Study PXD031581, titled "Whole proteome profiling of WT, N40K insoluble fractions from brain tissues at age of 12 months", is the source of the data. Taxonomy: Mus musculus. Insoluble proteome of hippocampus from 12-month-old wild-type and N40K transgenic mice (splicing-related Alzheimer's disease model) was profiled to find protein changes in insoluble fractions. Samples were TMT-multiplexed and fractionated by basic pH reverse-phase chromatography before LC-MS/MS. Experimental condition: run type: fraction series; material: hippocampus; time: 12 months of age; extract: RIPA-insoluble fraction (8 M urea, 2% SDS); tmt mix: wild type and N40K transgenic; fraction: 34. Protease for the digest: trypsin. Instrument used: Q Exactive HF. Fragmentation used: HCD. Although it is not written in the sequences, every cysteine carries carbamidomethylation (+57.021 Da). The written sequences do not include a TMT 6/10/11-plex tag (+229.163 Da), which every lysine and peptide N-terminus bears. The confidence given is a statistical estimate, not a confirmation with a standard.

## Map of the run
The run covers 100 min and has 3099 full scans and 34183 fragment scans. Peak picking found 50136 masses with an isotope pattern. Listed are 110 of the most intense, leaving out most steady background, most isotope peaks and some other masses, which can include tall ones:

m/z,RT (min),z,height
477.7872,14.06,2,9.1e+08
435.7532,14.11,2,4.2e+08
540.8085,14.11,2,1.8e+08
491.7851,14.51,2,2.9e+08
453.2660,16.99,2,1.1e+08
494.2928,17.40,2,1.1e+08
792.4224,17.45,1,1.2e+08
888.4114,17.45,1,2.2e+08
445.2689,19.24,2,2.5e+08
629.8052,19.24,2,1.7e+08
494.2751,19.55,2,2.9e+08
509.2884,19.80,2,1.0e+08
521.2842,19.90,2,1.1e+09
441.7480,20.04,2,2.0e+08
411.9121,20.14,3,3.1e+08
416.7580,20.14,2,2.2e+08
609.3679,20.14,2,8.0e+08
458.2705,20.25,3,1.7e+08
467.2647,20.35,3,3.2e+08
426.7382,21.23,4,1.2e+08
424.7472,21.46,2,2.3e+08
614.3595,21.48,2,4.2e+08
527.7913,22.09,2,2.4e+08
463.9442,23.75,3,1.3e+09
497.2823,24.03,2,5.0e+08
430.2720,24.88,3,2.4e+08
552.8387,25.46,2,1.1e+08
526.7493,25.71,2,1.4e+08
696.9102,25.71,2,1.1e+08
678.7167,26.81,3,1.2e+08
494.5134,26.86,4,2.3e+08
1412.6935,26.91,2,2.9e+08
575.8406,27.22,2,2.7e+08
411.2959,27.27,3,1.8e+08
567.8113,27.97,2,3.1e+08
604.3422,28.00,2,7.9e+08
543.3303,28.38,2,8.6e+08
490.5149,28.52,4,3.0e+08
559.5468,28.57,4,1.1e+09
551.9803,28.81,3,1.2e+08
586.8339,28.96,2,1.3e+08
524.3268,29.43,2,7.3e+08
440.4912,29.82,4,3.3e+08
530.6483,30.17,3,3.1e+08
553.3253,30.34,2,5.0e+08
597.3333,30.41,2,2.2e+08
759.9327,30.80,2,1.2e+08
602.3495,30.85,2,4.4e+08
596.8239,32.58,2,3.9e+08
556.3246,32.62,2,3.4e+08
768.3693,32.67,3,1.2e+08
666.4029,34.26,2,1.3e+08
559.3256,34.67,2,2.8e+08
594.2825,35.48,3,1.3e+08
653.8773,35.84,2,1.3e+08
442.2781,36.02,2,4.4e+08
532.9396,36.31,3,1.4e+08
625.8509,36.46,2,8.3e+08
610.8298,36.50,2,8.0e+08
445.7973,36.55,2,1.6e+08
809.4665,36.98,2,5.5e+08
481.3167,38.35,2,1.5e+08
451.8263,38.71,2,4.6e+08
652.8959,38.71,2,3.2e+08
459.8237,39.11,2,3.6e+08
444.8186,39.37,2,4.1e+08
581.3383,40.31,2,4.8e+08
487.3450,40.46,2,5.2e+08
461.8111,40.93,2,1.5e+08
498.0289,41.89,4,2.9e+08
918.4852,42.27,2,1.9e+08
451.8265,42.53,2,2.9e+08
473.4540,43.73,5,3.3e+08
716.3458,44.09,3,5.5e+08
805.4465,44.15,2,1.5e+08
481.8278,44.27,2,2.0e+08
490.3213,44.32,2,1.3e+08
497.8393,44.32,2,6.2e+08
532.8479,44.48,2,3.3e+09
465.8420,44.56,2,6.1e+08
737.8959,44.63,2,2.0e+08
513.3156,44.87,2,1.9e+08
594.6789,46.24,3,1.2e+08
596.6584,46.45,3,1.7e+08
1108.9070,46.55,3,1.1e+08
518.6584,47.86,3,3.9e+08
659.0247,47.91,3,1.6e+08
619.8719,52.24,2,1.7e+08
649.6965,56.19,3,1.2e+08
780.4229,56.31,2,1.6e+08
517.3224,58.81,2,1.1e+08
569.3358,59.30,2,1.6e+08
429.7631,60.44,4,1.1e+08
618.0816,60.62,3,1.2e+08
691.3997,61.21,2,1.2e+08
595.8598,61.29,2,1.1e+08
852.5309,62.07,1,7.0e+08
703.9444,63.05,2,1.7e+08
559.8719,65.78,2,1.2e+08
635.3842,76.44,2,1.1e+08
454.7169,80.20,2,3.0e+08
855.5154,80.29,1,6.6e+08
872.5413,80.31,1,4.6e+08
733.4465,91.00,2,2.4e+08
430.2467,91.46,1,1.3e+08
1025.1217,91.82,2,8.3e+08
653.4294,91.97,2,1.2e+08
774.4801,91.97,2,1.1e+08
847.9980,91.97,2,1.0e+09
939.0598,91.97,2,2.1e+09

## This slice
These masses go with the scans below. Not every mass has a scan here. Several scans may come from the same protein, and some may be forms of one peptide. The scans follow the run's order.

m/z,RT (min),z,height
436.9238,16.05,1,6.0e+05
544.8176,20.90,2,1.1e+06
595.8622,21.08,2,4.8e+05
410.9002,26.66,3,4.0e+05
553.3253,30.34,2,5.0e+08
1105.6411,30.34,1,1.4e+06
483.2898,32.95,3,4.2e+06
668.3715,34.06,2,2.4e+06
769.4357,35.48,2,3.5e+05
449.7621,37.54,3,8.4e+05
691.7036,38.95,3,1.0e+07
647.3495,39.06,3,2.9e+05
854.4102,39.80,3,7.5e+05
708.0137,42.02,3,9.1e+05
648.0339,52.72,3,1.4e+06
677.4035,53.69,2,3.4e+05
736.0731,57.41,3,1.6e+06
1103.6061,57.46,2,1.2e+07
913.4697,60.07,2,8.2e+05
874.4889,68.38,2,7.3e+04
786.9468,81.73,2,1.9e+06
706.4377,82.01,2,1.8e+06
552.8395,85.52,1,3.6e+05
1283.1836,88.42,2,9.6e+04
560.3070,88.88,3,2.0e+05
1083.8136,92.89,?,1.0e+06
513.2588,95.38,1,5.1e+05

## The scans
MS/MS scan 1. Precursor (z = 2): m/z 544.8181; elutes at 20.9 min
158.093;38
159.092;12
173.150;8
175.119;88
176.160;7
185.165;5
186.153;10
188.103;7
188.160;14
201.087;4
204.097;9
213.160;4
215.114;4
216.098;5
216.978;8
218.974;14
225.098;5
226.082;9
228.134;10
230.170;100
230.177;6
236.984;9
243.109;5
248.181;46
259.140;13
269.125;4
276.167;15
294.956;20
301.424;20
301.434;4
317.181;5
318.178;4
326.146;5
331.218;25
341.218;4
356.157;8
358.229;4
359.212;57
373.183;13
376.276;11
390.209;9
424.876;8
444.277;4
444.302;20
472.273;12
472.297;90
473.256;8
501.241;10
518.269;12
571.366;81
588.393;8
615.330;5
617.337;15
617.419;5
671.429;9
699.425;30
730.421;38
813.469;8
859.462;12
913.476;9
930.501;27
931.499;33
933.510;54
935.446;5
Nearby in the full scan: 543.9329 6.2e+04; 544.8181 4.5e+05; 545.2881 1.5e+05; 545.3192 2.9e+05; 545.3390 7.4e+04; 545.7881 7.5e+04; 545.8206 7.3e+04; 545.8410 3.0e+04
Fragment matches: 158.093 is y1-NH3; 175.119 is y1; 185.165 is int. LV-CO; 188.103 is int. NT-CO; 213.160 is int. LV; 215.114 is int. QN-CO; 216.098 is int. NT; 228.134 is int. VQ; 230.170 is intact tag; 243.109 is int. QN; 259.140 is y2-NH3; 276.167 is y2; 331.218 is a1; 341.218 is int. LVQ; 359.212 is b1; 373.183 is y3-NH3; 390.209 is y3; 444.302 is a2; 472.297 is b2; 501.241 is y4-NH3; 518.269 is y4; 571.366 is b3; 617.337 is y5; 671.429 is a4; 699.425 is b4; 730.421 is y6; 813.469 is b5
Proposed sequence: ELVQNTR
ID confidence: very strong, 99%

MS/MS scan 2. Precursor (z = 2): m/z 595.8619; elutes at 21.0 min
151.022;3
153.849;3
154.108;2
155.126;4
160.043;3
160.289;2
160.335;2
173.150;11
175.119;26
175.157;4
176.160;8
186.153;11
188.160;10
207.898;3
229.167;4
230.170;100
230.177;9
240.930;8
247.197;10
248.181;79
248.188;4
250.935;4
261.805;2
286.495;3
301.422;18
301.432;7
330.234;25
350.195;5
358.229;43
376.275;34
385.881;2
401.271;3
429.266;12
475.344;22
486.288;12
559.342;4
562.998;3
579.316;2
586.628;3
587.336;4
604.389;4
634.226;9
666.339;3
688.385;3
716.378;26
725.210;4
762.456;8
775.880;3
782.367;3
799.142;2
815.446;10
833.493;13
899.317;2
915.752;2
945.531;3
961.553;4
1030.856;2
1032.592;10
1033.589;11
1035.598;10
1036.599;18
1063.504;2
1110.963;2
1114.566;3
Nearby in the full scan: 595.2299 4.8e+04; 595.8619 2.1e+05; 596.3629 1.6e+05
Fragment matches: 230.170 is intact tag; 330.234 is a1; 358.229 is b1; 376.275 is y1; 401.271 is a2; 429.266 is b2; 475.344 is y2; 486.288 is b3; 559.342 is a4; 587.336 is b4; 604.389 is y3; 688.385 is a5; 716.378 is b5; 762.456 is y5; 815.446 is b6; 833.493 is y6
Proposed sequence: QAGTEVK
ID confidence: very strong, 99%

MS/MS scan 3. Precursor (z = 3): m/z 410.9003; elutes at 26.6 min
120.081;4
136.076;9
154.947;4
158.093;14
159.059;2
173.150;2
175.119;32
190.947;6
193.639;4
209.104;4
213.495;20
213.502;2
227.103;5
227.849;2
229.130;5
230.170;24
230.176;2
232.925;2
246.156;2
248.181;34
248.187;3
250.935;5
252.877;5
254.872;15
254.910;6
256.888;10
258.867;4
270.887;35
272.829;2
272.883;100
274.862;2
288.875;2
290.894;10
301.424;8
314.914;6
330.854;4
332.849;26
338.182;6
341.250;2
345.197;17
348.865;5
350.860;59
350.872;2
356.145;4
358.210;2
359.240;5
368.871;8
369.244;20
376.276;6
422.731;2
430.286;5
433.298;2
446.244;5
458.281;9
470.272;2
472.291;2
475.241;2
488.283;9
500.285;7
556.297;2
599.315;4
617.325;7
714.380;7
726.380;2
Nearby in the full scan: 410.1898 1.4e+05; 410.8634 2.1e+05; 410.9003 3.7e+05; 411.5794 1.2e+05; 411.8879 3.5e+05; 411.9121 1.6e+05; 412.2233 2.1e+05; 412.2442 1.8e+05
Fragment matches: 158.093 is y1-NH3; 175.119 is y1; 193.639 is b1^2; 229.130 is y2-NH3; 230.170 is intact tag; 246.156 is y2; 359.240 is y3; 470.272 is y4-H2O; 488.283 is y4; 500.285 is b2-NH3; 599.315 is y5-H2O; 617.325 is y5; 714.380 is y6; 726.380 is b4-NH3
Proposed sequence: RMPEELAR
ID confidence: very strong, 99%

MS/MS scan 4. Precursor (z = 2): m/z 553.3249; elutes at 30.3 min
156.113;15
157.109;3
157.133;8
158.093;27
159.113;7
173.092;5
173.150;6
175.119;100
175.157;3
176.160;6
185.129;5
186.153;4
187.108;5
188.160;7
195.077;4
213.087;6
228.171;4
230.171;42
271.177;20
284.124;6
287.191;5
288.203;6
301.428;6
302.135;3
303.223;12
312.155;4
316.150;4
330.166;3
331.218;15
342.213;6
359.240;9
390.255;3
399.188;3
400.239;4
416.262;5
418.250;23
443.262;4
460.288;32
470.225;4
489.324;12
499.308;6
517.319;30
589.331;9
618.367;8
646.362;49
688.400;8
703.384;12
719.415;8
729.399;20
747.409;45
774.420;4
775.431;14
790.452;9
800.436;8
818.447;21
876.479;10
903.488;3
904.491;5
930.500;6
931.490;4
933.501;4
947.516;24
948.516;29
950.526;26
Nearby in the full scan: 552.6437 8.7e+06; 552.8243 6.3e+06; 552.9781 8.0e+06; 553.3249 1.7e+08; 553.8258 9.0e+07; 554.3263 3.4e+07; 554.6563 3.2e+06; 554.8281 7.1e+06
Fragment matches: 157.109 is y1-H2O; 157.133 is int. AL-CO; 158.093 is y1-NH3; 159.113 is int. SV-CO; 173.092 is int. TA; 175.119 is y1; 185.129 is int. AL; 187.108 is int. SV; 230.171 is intact tag; 271.177 is y2-NH3; 284.124 is int. ETA-H2O; 288.203 is y2; 302.135 is int. ETA; 303.223 is a1; 312.155 is int. VET-H2O; 316.150 is int. SVE; 330.166 is int. VET; 331.218 is b1; 342.213 is y3-NH3; 359.240 is y3; 390.255 is a2; 400.239 is b2-H2O; 418.250 is b2; 443.262 is y4-NH3; 460.288 is y4; 489.324 is a3; 499.308 is b3-H2O; 517.319 is b3; 589.331 is y5; 618.367 is a4; 646.362 is b4; 688.400 is y6; 719.415 is a5; 729.399 is b5-H2O; 747.409 is b5; 775.431 is y7; 790.452 is a6; 800.436 is b6-H2O; 818.447 is b6
Proposed sequence: TSVETALR
ID confidence: very strong, 99%

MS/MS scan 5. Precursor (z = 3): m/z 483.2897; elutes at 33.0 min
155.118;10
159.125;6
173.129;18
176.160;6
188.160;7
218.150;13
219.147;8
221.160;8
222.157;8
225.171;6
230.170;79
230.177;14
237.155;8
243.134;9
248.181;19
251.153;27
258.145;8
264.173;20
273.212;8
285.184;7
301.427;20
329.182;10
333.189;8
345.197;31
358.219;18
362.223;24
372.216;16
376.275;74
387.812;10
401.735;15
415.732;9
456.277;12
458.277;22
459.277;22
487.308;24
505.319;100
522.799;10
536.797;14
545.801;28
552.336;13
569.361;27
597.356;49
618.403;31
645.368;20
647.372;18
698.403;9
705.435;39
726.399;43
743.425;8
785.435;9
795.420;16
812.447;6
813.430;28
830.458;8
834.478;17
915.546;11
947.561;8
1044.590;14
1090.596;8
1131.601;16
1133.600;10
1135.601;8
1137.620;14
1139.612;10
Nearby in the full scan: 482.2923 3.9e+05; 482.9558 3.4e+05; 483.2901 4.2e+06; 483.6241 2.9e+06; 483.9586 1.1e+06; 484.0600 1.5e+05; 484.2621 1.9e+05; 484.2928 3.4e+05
Fragment matches: 230.170 is intact tag; 243.134 is int. IE; 251.153 is b2^2; 345.197 is b1; 372.216 is b4^2; 376.275 is y1; 415.732 is b5^2; 487.308 is y2-H2O; 505.319 is y2; 536.797 is b7^2; 552.336 is y7^2; 597.356 is b3-NH3; 618.403 is y3; 705.435 is y4; 726.399 is b4-NH3; 743.425 is b4; 812.447 is b5-H2O; 813.430 is b5-NH3; 830.458 is b5; 834.478 is y5; 947.561 is y6
Proposed sequence: DRIESLEK
ID confidence: very strong, 99%

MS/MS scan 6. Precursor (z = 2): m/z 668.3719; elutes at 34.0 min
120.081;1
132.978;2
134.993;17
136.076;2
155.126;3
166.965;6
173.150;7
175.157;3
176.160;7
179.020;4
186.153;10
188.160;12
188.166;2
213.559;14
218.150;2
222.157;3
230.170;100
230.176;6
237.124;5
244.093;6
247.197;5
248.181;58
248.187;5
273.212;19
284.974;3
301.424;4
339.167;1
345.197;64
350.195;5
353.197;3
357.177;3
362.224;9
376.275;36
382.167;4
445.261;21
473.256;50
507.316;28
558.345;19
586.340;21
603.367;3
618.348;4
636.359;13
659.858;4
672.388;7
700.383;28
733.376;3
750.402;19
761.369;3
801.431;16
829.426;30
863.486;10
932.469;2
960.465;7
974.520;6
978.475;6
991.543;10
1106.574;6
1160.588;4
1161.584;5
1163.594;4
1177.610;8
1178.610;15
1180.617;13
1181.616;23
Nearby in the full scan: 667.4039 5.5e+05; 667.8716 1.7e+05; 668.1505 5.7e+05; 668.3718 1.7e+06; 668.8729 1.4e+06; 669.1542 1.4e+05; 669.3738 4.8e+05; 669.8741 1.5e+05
Fragment matches: 230.170 is intact tag; 244.093 is int. NE; 339.167 is int. LNE-H2O; 345.197 is b1; 357.177 is int. LNE; 376.275 is y1; 445.261 is a2; 473.256 is b2; 507.316 is y2; 558.345 is a3; 586.340 is b3; 618.348 is y3-H2O; 636.359 is y3; 659.858 is precursor-NH3^2; 672.388 is a4; 700.383 is b4; 733.376 is y4-NH3; 750.402 is y4; 801.431 is a5; 829.426 is b5; 863.486 is y5; 932.469 is a6; 960.465 is b6; 974.520 is y6-NH3; 991.543 is y6
Proposed sequence: DQLNEMK
ID confidence: very strong, 99%

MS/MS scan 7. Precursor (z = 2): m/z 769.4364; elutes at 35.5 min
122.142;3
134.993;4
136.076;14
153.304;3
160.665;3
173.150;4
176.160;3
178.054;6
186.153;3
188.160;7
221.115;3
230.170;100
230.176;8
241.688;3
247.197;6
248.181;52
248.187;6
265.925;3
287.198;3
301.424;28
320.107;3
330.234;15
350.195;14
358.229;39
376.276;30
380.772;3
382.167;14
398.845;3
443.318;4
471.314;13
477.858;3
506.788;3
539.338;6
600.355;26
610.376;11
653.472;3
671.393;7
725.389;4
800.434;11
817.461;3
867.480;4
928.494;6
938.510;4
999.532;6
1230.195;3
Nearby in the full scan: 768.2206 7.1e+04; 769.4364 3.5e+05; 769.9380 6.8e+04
Fragment matches: 136.076 is immonium Y; 230.170 is intact tag; 330.234 is a1; 358.229 is b1; 376.276 is y1; 443.318 is a2; 471.314 is b2; 539.338 is y2; 600.355 is b3; 610.376 is y3; 671.393 is b4; 800.434 is b5; 867.480 is y5; 928.494 is b6; 938.510 is y6; 999.532 is b7
Proposed sequence: QLEAEQAYK
ID confidence: very strong, 99%

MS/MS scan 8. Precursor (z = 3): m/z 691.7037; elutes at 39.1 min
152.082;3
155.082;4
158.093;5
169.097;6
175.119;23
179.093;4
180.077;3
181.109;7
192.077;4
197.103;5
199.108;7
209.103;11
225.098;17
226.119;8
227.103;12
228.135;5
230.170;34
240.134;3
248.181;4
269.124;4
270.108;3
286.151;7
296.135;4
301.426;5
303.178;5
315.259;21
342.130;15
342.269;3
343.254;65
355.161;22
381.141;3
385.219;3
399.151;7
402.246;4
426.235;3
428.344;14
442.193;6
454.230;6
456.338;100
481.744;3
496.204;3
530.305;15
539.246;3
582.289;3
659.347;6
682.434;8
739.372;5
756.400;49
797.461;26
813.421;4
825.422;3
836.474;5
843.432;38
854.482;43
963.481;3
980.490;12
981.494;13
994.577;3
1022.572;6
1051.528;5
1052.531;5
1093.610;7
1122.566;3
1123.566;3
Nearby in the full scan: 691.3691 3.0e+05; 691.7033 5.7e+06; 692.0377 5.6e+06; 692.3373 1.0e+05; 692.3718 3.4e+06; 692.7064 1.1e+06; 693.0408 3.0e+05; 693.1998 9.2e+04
Fragment matches: 155.082 is int. GP; 158.093 is y1-NH3; 169.097 is int. PA; 175.119 is y1; 181.109 is int. AH-CO; 197.103 is int. HS-CO; 199.108 is int. PE-CO; 209.103 is int. AH; 225.098 is int. HS; 226.119 is int. GPA; 227.103 is int. PE; 228.135 is int. QV; 230.170 is intact tag; 240.134 is int. PAA; 270.108 is int. DGP; 286.151 is y2-NH3; 296.135 is int. AHS; 303.178 is y2; 315.259 is a1; 342.130 is int. PED; 343.254 is b1; 355.161 is int. PEQ; 385.219 is y3-NH3; 399.151 is int. PEDG; 402.246 is y3; 428.344 is a2; 442.193 is int. SPEQ; 454.230 is int. PEQV; 456.338 is b2; 481.744 is y8-H2O^2; 496.204 is int. PEDGP; 530.305 is y4; 582.289 is int. PEQVQ; 659.347 is y5; 682.434 is b4; 739.372 is y6-NH3; 756.400 is y6; 797.461 is b5; 825.422 is y7-H2O; 836.474 is b6-H2O; 843.432 is y7; 854.482 is b6; 980.490 is y8; 981.494 is y8 isotope; 994.577 is a8; 1022.572 is b8; 1051.528 is y9; 1052.531 is y9 isotope; 1093.610 is b9; 1122.566 is y10; 1123.566 is y10 isotope
Proposed sequence: LIPEDGPAAHSPEQVQR
ID confidence: very strong, 99%

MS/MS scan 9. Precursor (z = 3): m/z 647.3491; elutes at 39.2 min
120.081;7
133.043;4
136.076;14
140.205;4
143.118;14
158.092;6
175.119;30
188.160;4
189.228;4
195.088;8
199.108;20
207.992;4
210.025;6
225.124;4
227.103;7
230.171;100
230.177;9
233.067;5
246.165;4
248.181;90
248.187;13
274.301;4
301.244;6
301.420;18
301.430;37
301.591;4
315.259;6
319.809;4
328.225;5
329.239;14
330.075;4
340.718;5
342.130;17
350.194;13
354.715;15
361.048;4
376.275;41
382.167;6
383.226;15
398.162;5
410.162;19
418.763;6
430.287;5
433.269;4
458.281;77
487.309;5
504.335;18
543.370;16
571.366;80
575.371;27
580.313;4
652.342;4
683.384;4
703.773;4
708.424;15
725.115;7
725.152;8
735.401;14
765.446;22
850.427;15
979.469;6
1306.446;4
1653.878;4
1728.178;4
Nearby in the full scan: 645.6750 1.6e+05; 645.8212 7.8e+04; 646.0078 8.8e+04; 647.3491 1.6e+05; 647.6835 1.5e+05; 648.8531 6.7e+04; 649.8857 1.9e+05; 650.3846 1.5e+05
Fragment matches: 133.043 is immonium C(cam); 195.088 is int. HG; 199.108 is int. PE-CO; 227.103 is int. PE; 230.171 is intact tag; 301.244 is a1; 329.239 is b1; 342.130 is int. PED; 354.715 is b4^2; 376.275 is y1; 383.226 is b5^2; 430.287 is a2; 458.281 is b2; 487.309 is y2-NH3; 504.335 is y2; 543.370 is a3; 571.366 is b3; 575.371 is y3; 708.424 is b4; 735.401 is y4; 765.446 is b5; 850.427 is y5; 979.469 is y6
Proposed sequence: VEIHGVPEDCAQK
ID confidence: very strong, 99%

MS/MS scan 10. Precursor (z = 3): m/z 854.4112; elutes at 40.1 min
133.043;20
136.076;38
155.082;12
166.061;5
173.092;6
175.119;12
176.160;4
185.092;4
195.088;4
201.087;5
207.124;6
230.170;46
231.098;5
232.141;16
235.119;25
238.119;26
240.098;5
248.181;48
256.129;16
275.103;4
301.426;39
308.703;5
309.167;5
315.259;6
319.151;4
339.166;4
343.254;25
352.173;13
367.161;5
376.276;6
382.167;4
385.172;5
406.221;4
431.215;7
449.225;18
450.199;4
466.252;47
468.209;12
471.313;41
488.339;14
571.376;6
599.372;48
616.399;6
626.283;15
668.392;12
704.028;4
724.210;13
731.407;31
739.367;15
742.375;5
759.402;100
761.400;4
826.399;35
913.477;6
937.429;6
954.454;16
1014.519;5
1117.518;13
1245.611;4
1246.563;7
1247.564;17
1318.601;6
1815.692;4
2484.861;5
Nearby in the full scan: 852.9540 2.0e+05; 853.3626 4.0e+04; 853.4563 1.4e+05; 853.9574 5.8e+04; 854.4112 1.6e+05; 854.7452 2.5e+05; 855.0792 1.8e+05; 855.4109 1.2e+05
Fragment matches: 133.043 is immonium C(cam); 136.076 is immonium Y; 155.082 is int. PG; 173.092 is int. TA; 175.119 is y1; 195.088 is int. HG; 201.087 is int. AE; 207.124 is int. PH-CO; 230.170 is intact tag; 231.098 is int. TE; 232.141 is y2; 235.119 is int. PH; 238.119 is int. PGT-H2O; 256.129 is int. PGT; 315.259 is a1; 343.254 is b1; 352.173 is y3-NH3; 385.172 is int. PGTE; 449.225 is y4-NH3; 466.252 is y4; 471.313 is b2; 571.376 is a3; 599.372 is b3; 626.283 is y5; 731.407 is a4; 739.367 is y6; 742.375 is b4-NH3; 759.402 is b4; 826.399 is y7; 913.477 is b6; 937.429 is y8-NH3; 954.454 is y8; 1014.519 is b7; 1117.518 is y9; 1246.563 is y10
Proposed sequence: IQQCPGTETAEYQSLCPHGR
ID confidence: very strong, 99%

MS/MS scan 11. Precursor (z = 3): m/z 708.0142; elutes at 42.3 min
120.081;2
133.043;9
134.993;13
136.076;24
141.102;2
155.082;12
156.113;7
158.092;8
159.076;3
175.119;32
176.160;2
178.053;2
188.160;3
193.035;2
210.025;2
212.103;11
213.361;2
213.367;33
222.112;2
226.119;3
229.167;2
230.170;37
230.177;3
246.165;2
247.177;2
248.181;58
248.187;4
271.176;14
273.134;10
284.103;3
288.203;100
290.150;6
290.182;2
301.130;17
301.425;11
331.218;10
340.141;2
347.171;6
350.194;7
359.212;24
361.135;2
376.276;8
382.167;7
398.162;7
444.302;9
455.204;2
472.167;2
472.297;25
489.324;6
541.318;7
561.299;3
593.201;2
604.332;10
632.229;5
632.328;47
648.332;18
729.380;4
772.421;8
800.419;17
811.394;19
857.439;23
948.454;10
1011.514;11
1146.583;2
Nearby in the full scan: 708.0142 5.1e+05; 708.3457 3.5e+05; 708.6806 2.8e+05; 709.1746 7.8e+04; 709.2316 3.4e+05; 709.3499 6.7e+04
Fragment matches: 133.043 is immonium C(cam); 136.076 is immonium Y; 155.082 is int. GP; 158.092 is y1-NH3; 159.076 is int. SA; 175.119 is y1; 212.103 is int. GPG; 226.119 is int. PAG; 230.170 is intact tag; 271.176 is y2-NH3; 273.134 is int. YH-CO; 288.203 is y2; 301.130 is int. YH; 331.218 is a1; 359.212 is b1; 361.135 is int. SASD; 444.302 is a2; 455.204 is int. PGYH; 472.297 is b2; 561.299 is y5; 604.332 is a3; 632.328 is b3; 648.332 is y6; 729.380 is b4; 772.421 is a5; 800.419 is b5; 811.394 is y7; 857.439 is b6; 948.454 is y8; 1011.514 is b8
Proposed sequence: EICPAGPGYHYSASDLR
ID confidence: very strong, 99%

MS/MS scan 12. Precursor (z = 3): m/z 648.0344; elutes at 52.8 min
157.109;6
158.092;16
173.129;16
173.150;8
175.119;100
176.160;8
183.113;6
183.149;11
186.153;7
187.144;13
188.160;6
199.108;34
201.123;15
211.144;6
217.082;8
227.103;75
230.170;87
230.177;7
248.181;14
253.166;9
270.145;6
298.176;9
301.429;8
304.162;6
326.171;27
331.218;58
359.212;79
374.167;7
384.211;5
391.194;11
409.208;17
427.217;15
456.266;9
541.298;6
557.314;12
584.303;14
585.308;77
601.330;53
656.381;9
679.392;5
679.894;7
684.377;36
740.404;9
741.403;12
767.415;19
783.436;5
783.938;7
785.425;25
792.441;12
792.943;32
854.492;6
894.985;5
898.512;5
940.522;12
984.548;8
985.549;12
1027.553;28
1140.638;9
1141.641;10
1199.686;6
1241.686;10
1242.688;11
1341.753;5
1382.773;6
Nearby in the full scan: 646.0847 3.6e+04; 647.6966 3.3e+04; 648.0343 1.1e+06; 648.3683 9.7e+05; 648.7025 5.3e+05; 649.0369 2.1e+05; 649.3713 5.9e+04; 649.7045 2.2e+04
Fragment matches: 157.109 is y1-H2O; 158.092 is y1-NH3; 173.129 is int. VT-CO; 175.119 is y1; 183.113 is int. VT-H2O; 183.149 is int. PI-CO; 199.108 is int. PE-CO; 201.123 is int. VT; 211.144 is int. PI; 217.082 is int. SE; 227.103 is int. PE; 230.170 is intact tag; 298.176 is int. PIS; 304.162 is y2; 326.171 is int. PEV; 331.218 is a1; 359.212 is b1; 374.167 is y3-NH3; 391.194 is y3; 427.217 is int. PEVT; 456.266 is b2; 557.314 is a3; 584.303 is y5-NH3; 585.308 is b3; 601.330 is y5; 656.381 is a4; 679.392 is y12^2; 679.894 is y12^2 isotope; 684.377 is b4; 740.404 is y6-NH3; 767.415 is b5-H2O; 783.436 is y14-H2O^2; 783.938 is y14-H2O^2 isotope; 785.425 is b5; 792.441 is y14^2; 898.512 is b6; 940.522 is y8-NH3; 985.549 is b7; 1027.553 is y9-NH3; 1140.638 is y10-NH3; 1141.641 is y10-NH3 isotope; 1241.686 is y11-NH3; 1242.688 is y11-NH3 isotope; 1341.753 is b10
Proposed sequence: EPEVTISSIRPISER
ID confidence: very strong, 99%

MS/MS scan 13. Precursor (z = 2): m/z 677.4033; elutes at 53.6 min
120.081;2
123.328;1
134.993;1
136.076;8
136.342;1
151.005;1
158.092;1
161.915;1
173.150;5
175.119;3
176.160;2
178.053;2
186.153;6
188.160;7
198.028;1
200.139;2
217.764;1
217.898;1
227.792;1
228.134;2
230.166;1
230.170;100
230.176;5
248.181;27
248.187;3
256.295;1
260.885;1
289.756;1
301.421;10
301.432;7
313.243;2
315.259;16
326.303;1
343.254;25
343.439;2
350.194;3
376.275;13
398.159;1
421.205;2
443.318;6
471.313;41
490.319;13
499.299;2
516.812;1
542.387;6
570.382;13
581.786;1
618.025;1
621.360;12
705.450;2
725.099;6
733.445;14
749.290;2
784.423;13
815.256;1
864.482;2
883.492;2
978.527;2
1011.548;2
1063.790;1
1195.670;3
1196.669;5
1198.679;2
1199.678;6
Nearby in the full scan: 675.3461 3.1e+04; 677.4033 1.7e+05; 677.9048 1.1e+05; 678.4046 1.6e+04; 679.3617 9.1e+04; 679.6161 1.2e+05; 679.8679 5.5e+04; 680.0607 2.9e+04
Fragment matches: 136.076 is immonium Y; 200.139 is int. QV-CO; 228.134 is int. QV; 230.170 is intact tag; 315.259 is a1; 343.254 is b1; 376.275 is y1; 443.318 is a2; 471.313 is b2; 490.319 is y2; 542.387 is a3; 570.382 is b3; 621.360 is y3; 705.450 is a4; 733.445 is b4; 784.423 is y4; 864.482 is b5; 883.492 is y5; 978.527 is b6; 1011.548 is y6
Proposed sequence: LQVYMNK
ID confidence: very strong, 99%

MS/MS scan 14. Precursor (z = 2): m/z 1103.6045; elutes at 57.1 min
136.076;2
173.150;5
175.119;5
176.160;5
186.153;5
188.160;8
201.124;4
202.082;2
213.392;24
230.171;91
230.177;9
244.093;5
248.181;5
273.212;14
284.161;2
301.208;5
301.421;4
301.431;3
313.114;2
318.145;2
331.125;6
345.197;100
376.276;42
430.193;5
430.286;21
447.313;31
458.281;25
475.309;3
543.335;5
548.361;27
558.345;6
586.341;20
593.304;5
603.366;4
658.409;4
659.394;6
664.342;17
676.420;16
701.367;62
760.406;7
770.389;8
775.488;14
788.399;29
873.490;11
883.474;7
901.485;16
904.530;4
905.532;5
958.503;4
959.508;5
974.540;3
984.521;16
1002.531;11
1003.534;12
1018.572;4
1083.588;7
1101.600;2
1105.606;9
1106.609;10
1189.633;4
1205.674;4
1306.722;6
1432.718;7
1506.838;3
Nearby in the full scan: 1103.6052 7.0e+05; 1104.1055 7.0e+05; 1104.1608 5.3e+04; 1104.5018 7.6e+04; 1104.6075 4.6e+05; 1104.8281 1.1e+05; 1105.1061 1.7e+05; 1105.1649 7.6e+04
Fragment matches: 201.124 is int. SL; 202.082 is int. SN; 230.171 is intact tag; 244.093 is int. QD; 313.114 is int. QDS-H2O; 331.125 is int. QDS; 345.197 is b1; 376.276 is y1; 430.193 is int. VSNE; 430.286 is a2; 447.313 is y2; 458.281 is b2; 548.361 is y3; 558.345 is a3; 586.341 is b3; 658.409 is y4-H2O; 659.394 is y4-NH3; 676.420 is y4; 701.367 is b4; 760.406 is a5; 770.389 is b5-H2O; 775.488 is y5; 788.399 is b5; 873.490 is a6; 883.474 is b6-H2O; 901.485 is b6; 904.530 is y6; 974.540 is a7; 984.521 is b7-H2O; 1002.531 is b7; 1003.534 is b7 isotope; 1018.572 is y7; 1083.588 is b8-H2O; 1101.600 is b8; 1105.606 is y8; 1106.609 is y8 isotope
Proposed sequence: DIQDSLTVSNEVQTAK
ID confidence: very strong, 99%

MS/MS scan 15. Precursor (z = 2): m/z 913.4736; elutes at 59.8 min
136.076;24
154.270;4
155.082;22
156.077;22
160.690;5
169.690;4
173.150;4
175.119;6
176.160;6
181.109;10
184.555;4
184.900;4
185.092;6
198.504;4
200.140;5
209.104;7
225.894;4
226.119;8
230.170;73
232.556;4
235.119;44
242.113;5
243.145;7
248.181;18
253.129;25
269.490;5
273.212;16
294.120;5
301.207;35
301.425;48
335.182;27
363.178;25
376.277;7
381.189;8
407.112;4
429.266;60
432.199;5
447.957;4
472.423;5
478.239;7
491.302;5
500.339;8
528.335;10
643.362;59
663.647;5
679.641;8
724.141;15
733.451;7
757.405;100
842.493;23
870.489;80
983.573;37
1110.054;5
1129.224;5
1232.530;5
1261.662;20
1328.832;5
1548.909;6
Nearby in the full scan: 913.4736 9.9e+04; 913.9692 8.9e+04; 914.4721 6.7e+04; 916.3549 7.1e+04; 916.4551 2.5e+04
Fragment matches: 136.076 is immonium Y; 155.082 is int. PG; 181.109 is int. AH-CO; 185.092 is int. SP; 209.104 is int. AH; 226.119 is int. PGA; 230.170 is intact tag; 235.119 is y2-H2O; 242.113 is int. SPG; 253.129 is y2; 273.212 is a1; 301.207 is b1; 363.178 is y4-H2O; 381.189 is y4; 429.266 is b2; 478.239 is y5; 500.339 is a3; 528.335 is b3; 643.362 is b4; 757.405 is b5; 842.493 is a6; 870.489 is b6; 983.573 is b7; 1261.662 is b9
Proposed sequence: AQVDNLLYDSPGAHP
ID confidence: very strong, 99%

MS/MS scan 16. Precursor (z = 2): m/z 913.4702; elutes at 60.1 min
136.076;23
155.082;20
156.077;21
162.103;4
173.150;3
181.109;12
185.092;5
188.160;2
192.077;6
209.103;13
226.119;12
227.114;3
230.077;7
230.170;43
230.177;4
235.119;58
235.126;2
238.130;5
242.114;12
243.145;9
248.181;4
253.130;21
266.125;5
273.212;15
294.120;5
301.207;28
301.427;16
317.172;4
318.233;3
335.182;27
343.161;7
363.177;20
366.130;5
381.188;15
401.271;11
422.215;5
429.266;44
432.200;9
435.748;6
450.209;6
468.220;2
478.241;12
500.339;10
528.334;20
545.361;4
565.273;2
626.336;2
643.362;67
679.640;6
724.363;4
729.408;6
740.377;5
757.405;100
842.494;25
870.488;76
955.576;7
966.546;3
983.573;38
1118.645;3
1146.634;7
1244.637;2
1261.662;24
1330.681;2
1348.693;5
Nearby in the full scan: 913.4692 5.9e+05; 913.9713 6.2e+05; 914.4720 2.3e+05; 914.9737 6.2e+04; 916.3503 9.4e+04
Same precursor as scan 15 and at about the same time. Shared peaks include scan 15's b4, b5, b6, b7, b9, y2, y4 and y5.
Fragment matches: 136.076 is immonium Y; 155.082 is int. PG; 181.109 is int. AH-CO; 185.092 is int. SP; 209.103 is int. AH; 226.119 is int. PGA; 230.077 is int. DN; 230.170 is intact tag; 235.119 is y2-H2O; 242.114 is int. SPG; 253.130 is y2; 266.125 is int. GAH; 273.212 is a1; 301.207 is b1; 343.161 is int. QVD; 363.177 is y4-H2O; 366.130 is int. YDS; 381.188 is y4; 401.271 is a2; 429.266 is b2; 478.241 is y5; 500.339 is a3; 528.334 is b3; 565.273 is y6; 626.336 is b4-NH3; 643.362 is b4; 729.408 is a5; 740.377 is b5-NH3; 757.405 is b5; 842.494 is a6; 870.488 is b6; 955.576 is a7; 966.546 is b7-NH3; 983.573 is b7; 1118.645 is a8; 1146.634 is b8; 1244.637 is b9-NH3; 1261.662 is b9; 1330.681 is b10-H2O; 1348.693 is b10
Proposed sequence: AQVDNLLYDSPGAHP
ID confidence: very strong, 99%

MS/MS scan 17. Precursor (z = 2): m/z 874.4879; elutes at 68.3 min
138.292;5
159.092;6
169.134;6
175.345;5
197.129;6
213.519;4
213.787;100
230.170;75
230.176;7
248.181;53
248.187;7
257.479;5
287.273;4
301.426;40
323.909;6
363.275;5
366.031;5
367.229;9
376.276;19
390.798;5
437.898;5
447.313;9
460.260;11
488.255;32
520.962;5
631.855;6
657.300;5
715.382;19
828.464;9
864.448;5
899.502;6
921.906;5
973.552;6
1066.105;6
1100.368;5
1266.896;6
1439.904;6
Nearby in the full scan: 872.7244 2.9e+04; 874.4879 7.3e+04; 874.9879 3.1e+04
Fragment matches: 230.170 is intact tag; 376.276 is y1; 447.313 is y2; 460.260 is a2; 488.255 is b2; 715.382 is b4; 828.464 is b5; 899.502 is b6
Proposed sequence: EEINIACIEAK
ID confidence: strong, 90%

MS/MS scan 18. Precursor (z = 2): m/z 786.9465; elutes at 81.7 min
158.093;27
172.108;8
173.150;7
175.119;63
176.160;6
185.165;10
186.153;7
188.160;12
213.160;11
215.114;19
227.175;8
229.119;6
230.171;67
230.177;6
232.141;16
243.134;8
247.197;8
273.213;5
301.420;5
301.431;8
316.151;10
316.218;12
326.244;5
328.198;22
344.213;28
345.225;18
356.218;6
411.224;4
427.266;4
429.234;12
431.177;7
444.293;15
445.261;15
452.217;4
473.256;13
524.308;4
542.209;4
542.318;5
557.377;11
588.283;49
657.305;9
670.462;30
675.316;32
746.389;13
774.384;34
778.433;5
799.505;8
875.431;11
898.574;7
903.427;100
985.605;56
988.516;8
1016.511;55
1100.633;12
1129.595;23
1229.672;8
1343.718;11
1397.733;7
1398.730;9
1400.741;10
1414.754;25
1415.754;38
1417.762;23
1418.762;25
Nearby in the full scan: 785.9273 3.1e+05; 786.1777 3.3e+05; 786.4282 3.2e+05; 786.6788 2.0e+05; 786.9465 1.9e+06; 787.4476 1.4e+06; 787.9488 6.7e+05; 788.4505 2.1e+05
Fragment matches: 158.093 is y1-NH3; 175.119 is y1; 185.165 is int. LV-CO; 213.160 is int. LV; 215.114 is y2-NH3; 227.175 is int. LL; 229.119 is int. VE; 230.171 is intact tag; 232.141 is y2; 243.134 is int. EL; 316.151 is int. SVE; 316.218 is a1; 326.244 is int. LLV; 328.198 is y3-NH3; 344.213 is b1; 345.225 is y3; 356.218 is int. ELL; 427.266 is y4-NH3; 429.234 is int. SVEL; 431.177 is int. EDSV; 444.293 is y4; 445.261 is a2; 473.256 is b2; 557.377 is y5; 588.283 is b3; 657.305 is b4-H2O; 670.462 is y6; 675.316 is b4; 746.389 is a5; 774.384 is b5; 778.433 is precursor-NH3^2; 799.505 is y7; 875.431 is a6; 898.574 is y8; 903.427 is b6; 985.605 is y9; 988.516 is a7; 1016.511 is b7; 1100.633 is y10; 1129.595 is b8; 1229.672 is y11
Proposed sequence: NEDSVELLVLGR
ID confidence: very strong, 99%

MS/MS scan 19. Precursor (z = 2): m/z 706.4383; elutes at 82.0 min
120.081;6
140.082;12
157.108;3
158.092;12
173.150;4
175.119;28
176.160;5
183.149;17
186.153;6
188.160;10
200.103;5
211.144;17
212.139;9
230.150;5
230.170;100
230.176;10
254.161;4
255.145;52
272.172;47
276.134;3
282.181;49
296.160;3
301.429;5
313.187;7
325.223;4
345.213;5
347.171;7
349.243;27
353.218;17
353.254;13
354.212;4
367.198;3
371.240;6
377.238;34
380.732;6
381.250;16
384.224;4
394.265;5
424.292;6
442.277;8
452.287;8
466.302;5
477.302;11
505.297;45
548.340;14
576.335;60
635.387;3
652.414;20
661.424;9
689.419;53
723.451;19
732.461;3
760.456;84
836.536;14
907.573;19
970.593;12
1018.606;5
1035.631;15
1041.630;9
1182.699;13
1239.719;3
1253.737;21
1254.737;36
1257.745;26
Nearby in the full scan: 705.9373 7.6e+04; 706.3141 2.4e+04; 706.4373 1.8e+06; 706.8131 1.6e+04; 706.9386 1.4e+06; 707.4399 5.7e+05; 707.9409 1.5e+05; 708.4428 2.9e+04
Fragment matches: 120.081 is immonium F; 157.108 is y1-H2O; 158.092 is y1-NH3; 175.119 is y1; 183.149 is int. PL-CO; 200.103 is int. QA; 211.144 is int. PL; 230.170 is intact tag; 254.161 is y2-H2O; 255.145 is y2-NH3; 272.172 is y2; 282.181 is int. IAP; 313.187 is int. QAI; 349.243 is a1; 353.218 is int. AIAP; 354.212 is y3-NH3; 371.240 is y3; 377.238 is b1; 381.250 is int. PLAV; 384.224 is int. QAIA; 442.277 is y4; 477.302 is a2; 505.297 is b2; 548.340 is a3; 576.335 is b3; 635.387 is y6-NH3; 652.414 is y6; 661.424 is a4; 689.419 is b4; 723.451 is y7; 732.461 is a5; 760.456 is b5; 836.536 is y8; 907.573 is y9; 970.593 is b7; 1018.606 is y10-NH3; 1035.631 is y10; 1041.630 is b8
Proposed sequence: FQAIAPLAVPR
ID confidence: very strong, 99%

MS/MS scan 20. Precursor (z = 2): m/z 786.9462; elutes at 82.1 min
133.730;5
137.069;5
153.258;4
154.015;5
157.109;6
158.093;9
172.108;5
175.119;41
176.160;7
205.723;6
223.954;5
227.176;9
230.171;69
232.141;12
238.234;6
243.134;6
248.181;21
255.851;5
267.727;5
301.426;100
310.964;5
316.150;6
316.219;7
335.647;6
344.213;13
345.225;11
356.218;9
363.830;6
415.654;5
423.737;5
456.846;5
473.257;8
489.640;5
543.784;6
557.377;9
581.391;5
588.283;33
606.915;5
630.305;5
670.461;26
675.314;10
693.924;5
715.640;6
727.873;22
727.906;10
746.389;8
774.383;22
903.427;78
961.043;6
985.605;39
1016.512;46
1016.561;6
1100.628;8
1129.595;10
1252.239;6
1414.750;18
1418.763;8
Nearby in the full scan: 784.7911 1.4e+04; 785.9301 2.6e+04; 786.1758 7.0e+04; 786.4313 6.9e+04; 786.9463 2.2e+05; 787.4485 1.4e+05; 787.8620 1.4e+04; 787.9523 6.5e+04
The same precursor as scan 18 and at about the same time. Shared peaks include scan 18's b8, y1, y2, y3, y5, y6, y9 and y10.
Fragment matches: 157.109 is y1-H2O; 158.093 is y1-NH3; 175.119 is y1; 227.176 is int. LL; 230.171 is intact tag; 232.141 is y2; 243.134 is int. EL; 316.150 is int. SVE; 316.219 is a1; 344.213 is b1; 345.225 is y3; 356.218 is int. ELL; 473.257 is b2; 557.377 is y5; 588.283 is b3; 670.461 is y6; 675.314 is b4; 746.389 is a5; 774.383 is b5; 903.427 is b6; 985.605 is y9; 1016.512 is b7; 1100.628 is y10; 1129.595 is b8
Proposed sequence: NEDSVELLVLGR
ID confidence: very strong, 99%

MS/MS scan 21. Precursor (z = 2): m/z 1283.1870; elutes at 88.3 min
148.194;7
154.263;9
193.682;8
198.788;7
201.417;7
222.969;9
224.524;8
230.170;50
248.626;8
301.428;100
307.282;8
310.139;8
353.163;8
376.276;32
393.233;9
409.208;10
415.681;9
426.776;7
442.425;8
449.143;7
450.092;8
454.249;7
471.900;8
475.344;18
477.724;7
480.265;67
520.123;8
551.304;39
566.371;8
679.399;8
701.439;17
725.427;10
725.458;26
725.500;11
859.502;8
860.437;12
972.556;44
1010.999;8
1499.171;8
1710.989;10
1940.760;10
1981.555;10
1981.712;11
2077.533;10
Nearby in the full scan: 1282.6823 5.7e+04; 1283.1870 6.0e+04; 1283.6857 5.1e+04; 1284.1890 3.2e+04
Fragment matches: 230.170 is intact tag; 310.139 is int. PPD; 376.276 is y1; 393.233 is b1; 409.208 is int. PPDV; 475.344 is y2; 480.265 is b2; 551.304 is b3; 701.439 is y4; 860.437 is b6; 972.556 is y7
Proposed sequence: YSAPPDVYLDEIPSSPEVK via the M+1 peak
ID confidence: strong, 90%

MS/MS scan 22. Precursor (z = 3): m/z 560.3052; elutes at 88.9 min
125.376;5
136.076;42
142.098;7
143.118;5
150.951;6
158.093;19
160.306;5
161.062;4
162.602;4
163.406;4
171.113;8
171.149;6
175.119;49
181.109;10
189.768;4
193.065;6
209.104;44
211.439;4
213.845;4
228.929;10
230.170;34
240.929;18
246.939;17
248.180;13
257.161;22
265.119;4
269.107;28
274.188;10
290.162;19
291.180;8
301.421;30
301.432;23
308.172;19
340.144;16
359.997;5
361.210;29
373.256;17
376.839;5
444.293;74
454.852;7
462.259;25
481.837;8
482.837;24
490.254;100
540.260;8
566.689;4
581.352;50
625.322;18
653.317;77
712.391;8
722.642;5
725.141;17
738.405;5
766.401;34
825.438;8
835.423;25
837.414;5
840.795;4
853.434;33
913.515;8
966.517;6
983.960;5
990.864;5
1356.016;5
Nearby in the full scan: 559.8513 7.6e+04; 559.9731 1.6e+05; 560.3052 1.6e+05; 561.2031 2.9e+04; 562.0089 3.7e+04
Fragment matches: 136.076 is immonium Y; 143.118 is int. AV-CO; 158.093 is y1-NH3; 171.113 is int. AV; 175.119 is y1; 181.109 is int. HA-CO; 209.104 is int. HA; 230.170 is intact tag; 257.161 is y2-NH3; 269.107 is int. MH; 274.188 is y2; 291.180 is y5^2; 308.172 is int. HAV; 340.144 is int. MHA; 361.210 is b1; 373.256 is y3; 444.293 is y4; 462.259 is a2; 490.254 is b2; 581.352 is y5; 625.322 is a3; 653.317 is b3; 712.391 is y6; 738.405 is a4; 766.401 is b4; 825.438 is a5; 835.423 is b5-H2O; 853.434 is b5; 966.517 is b6
Proposed sequence: MEYLSLMHAVVR via the M+1 peak
ID confidence: very strong, 99%

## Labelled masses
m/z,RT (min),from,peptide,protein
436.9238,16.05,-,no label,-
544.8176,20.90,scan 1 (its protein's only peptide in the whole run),ELVQNTR,Cfap53 (rests on one peptide)
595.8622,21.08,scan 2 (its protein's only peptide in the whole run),QAGTEVK,Ubxn4 (rests on one peptide)
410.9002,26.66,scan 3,RMPEELAR,Cfap70
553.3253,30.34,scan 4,TSVETALR,Capza2
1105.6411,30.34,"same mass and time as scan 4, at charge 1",TSVETALR,Capza2
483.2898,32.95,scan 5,DRIESLEK,Cdc5l
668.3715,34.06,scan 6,DQLNEMK,Macf1
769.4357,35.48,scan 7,QLEAEQAYK,Cfap70
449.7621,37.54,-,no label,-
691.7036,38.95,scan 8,LIPEDGPAAHSPEQVQR,Ogdhl
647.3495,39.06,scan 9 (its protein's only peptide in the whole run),VEIHGVPEDCAQK,Plcd3 (rests on one peptide)
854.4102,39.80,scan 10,IQQCPGTETAEYQSLCPHGR,Ltbp4
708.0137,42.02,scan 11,EICPAGPGYHYSASDLR,Ltbp4
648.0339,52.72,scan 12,EPEVTISSIRPISER,Arfgap2
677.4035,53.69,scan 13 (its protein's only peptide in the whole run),LQVYMNK,Armcx2 (rests on one peptide)
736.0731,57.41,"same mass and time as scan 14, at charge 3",DIQDSLTVSNEVQTAK,Capza2
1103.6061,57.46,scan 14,DIQDSLTVSNEVQTAK,Capza2
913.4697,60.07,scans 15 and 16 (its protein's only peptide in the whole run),AQVDNLLYDSPGAHP,Spata2l (rests on one peptide)
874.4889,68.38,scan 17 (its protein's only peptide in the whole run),EEINIACIEAK,Ctnnal1 (rests on one peptide)
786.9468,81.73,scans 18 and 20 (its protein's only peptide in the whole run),NEDSVELLVLGR,Ildr2 (rests on one peptide)
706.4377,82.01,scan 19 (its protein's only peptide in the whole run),FQAIAPLAVPR,Pitpnm1 (rests on one peptide)
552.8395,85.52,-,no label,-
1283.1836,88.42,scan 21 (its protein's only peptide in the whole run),YSAPPDVYLDEIPSSPEVK via the M+1 peak,Wnk2 (rests on one peptide)
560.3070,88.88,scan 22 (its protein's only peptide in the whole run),MEYLSLMHAVVR via the M+1 peak,Nckipsd (rests on one peptide)
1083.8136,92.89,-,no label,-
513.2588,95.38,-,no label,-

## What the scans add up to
- Scans 3 and 7: 2 peptides of Cilia- and flagella-associated protein 70 (Cfap70, D3YVL2). These scans cover residues 480-487 and 1103-1111 of its 1141 residues.
- Scans 4 and 14: 2 peptides of F-actin-capping protein subunit alpha-2 (Capza2, P47754). These scans cover residues 122-129 and 211-226 of its 286 residues.
- Scans 10 and 11: 2 peptides of Latent-transforming growth factor beta-binding protein 4 (Ltbp4, Q8K4G1). These scans cover residues 456-472 and 1262-1281 of its 1666 residues.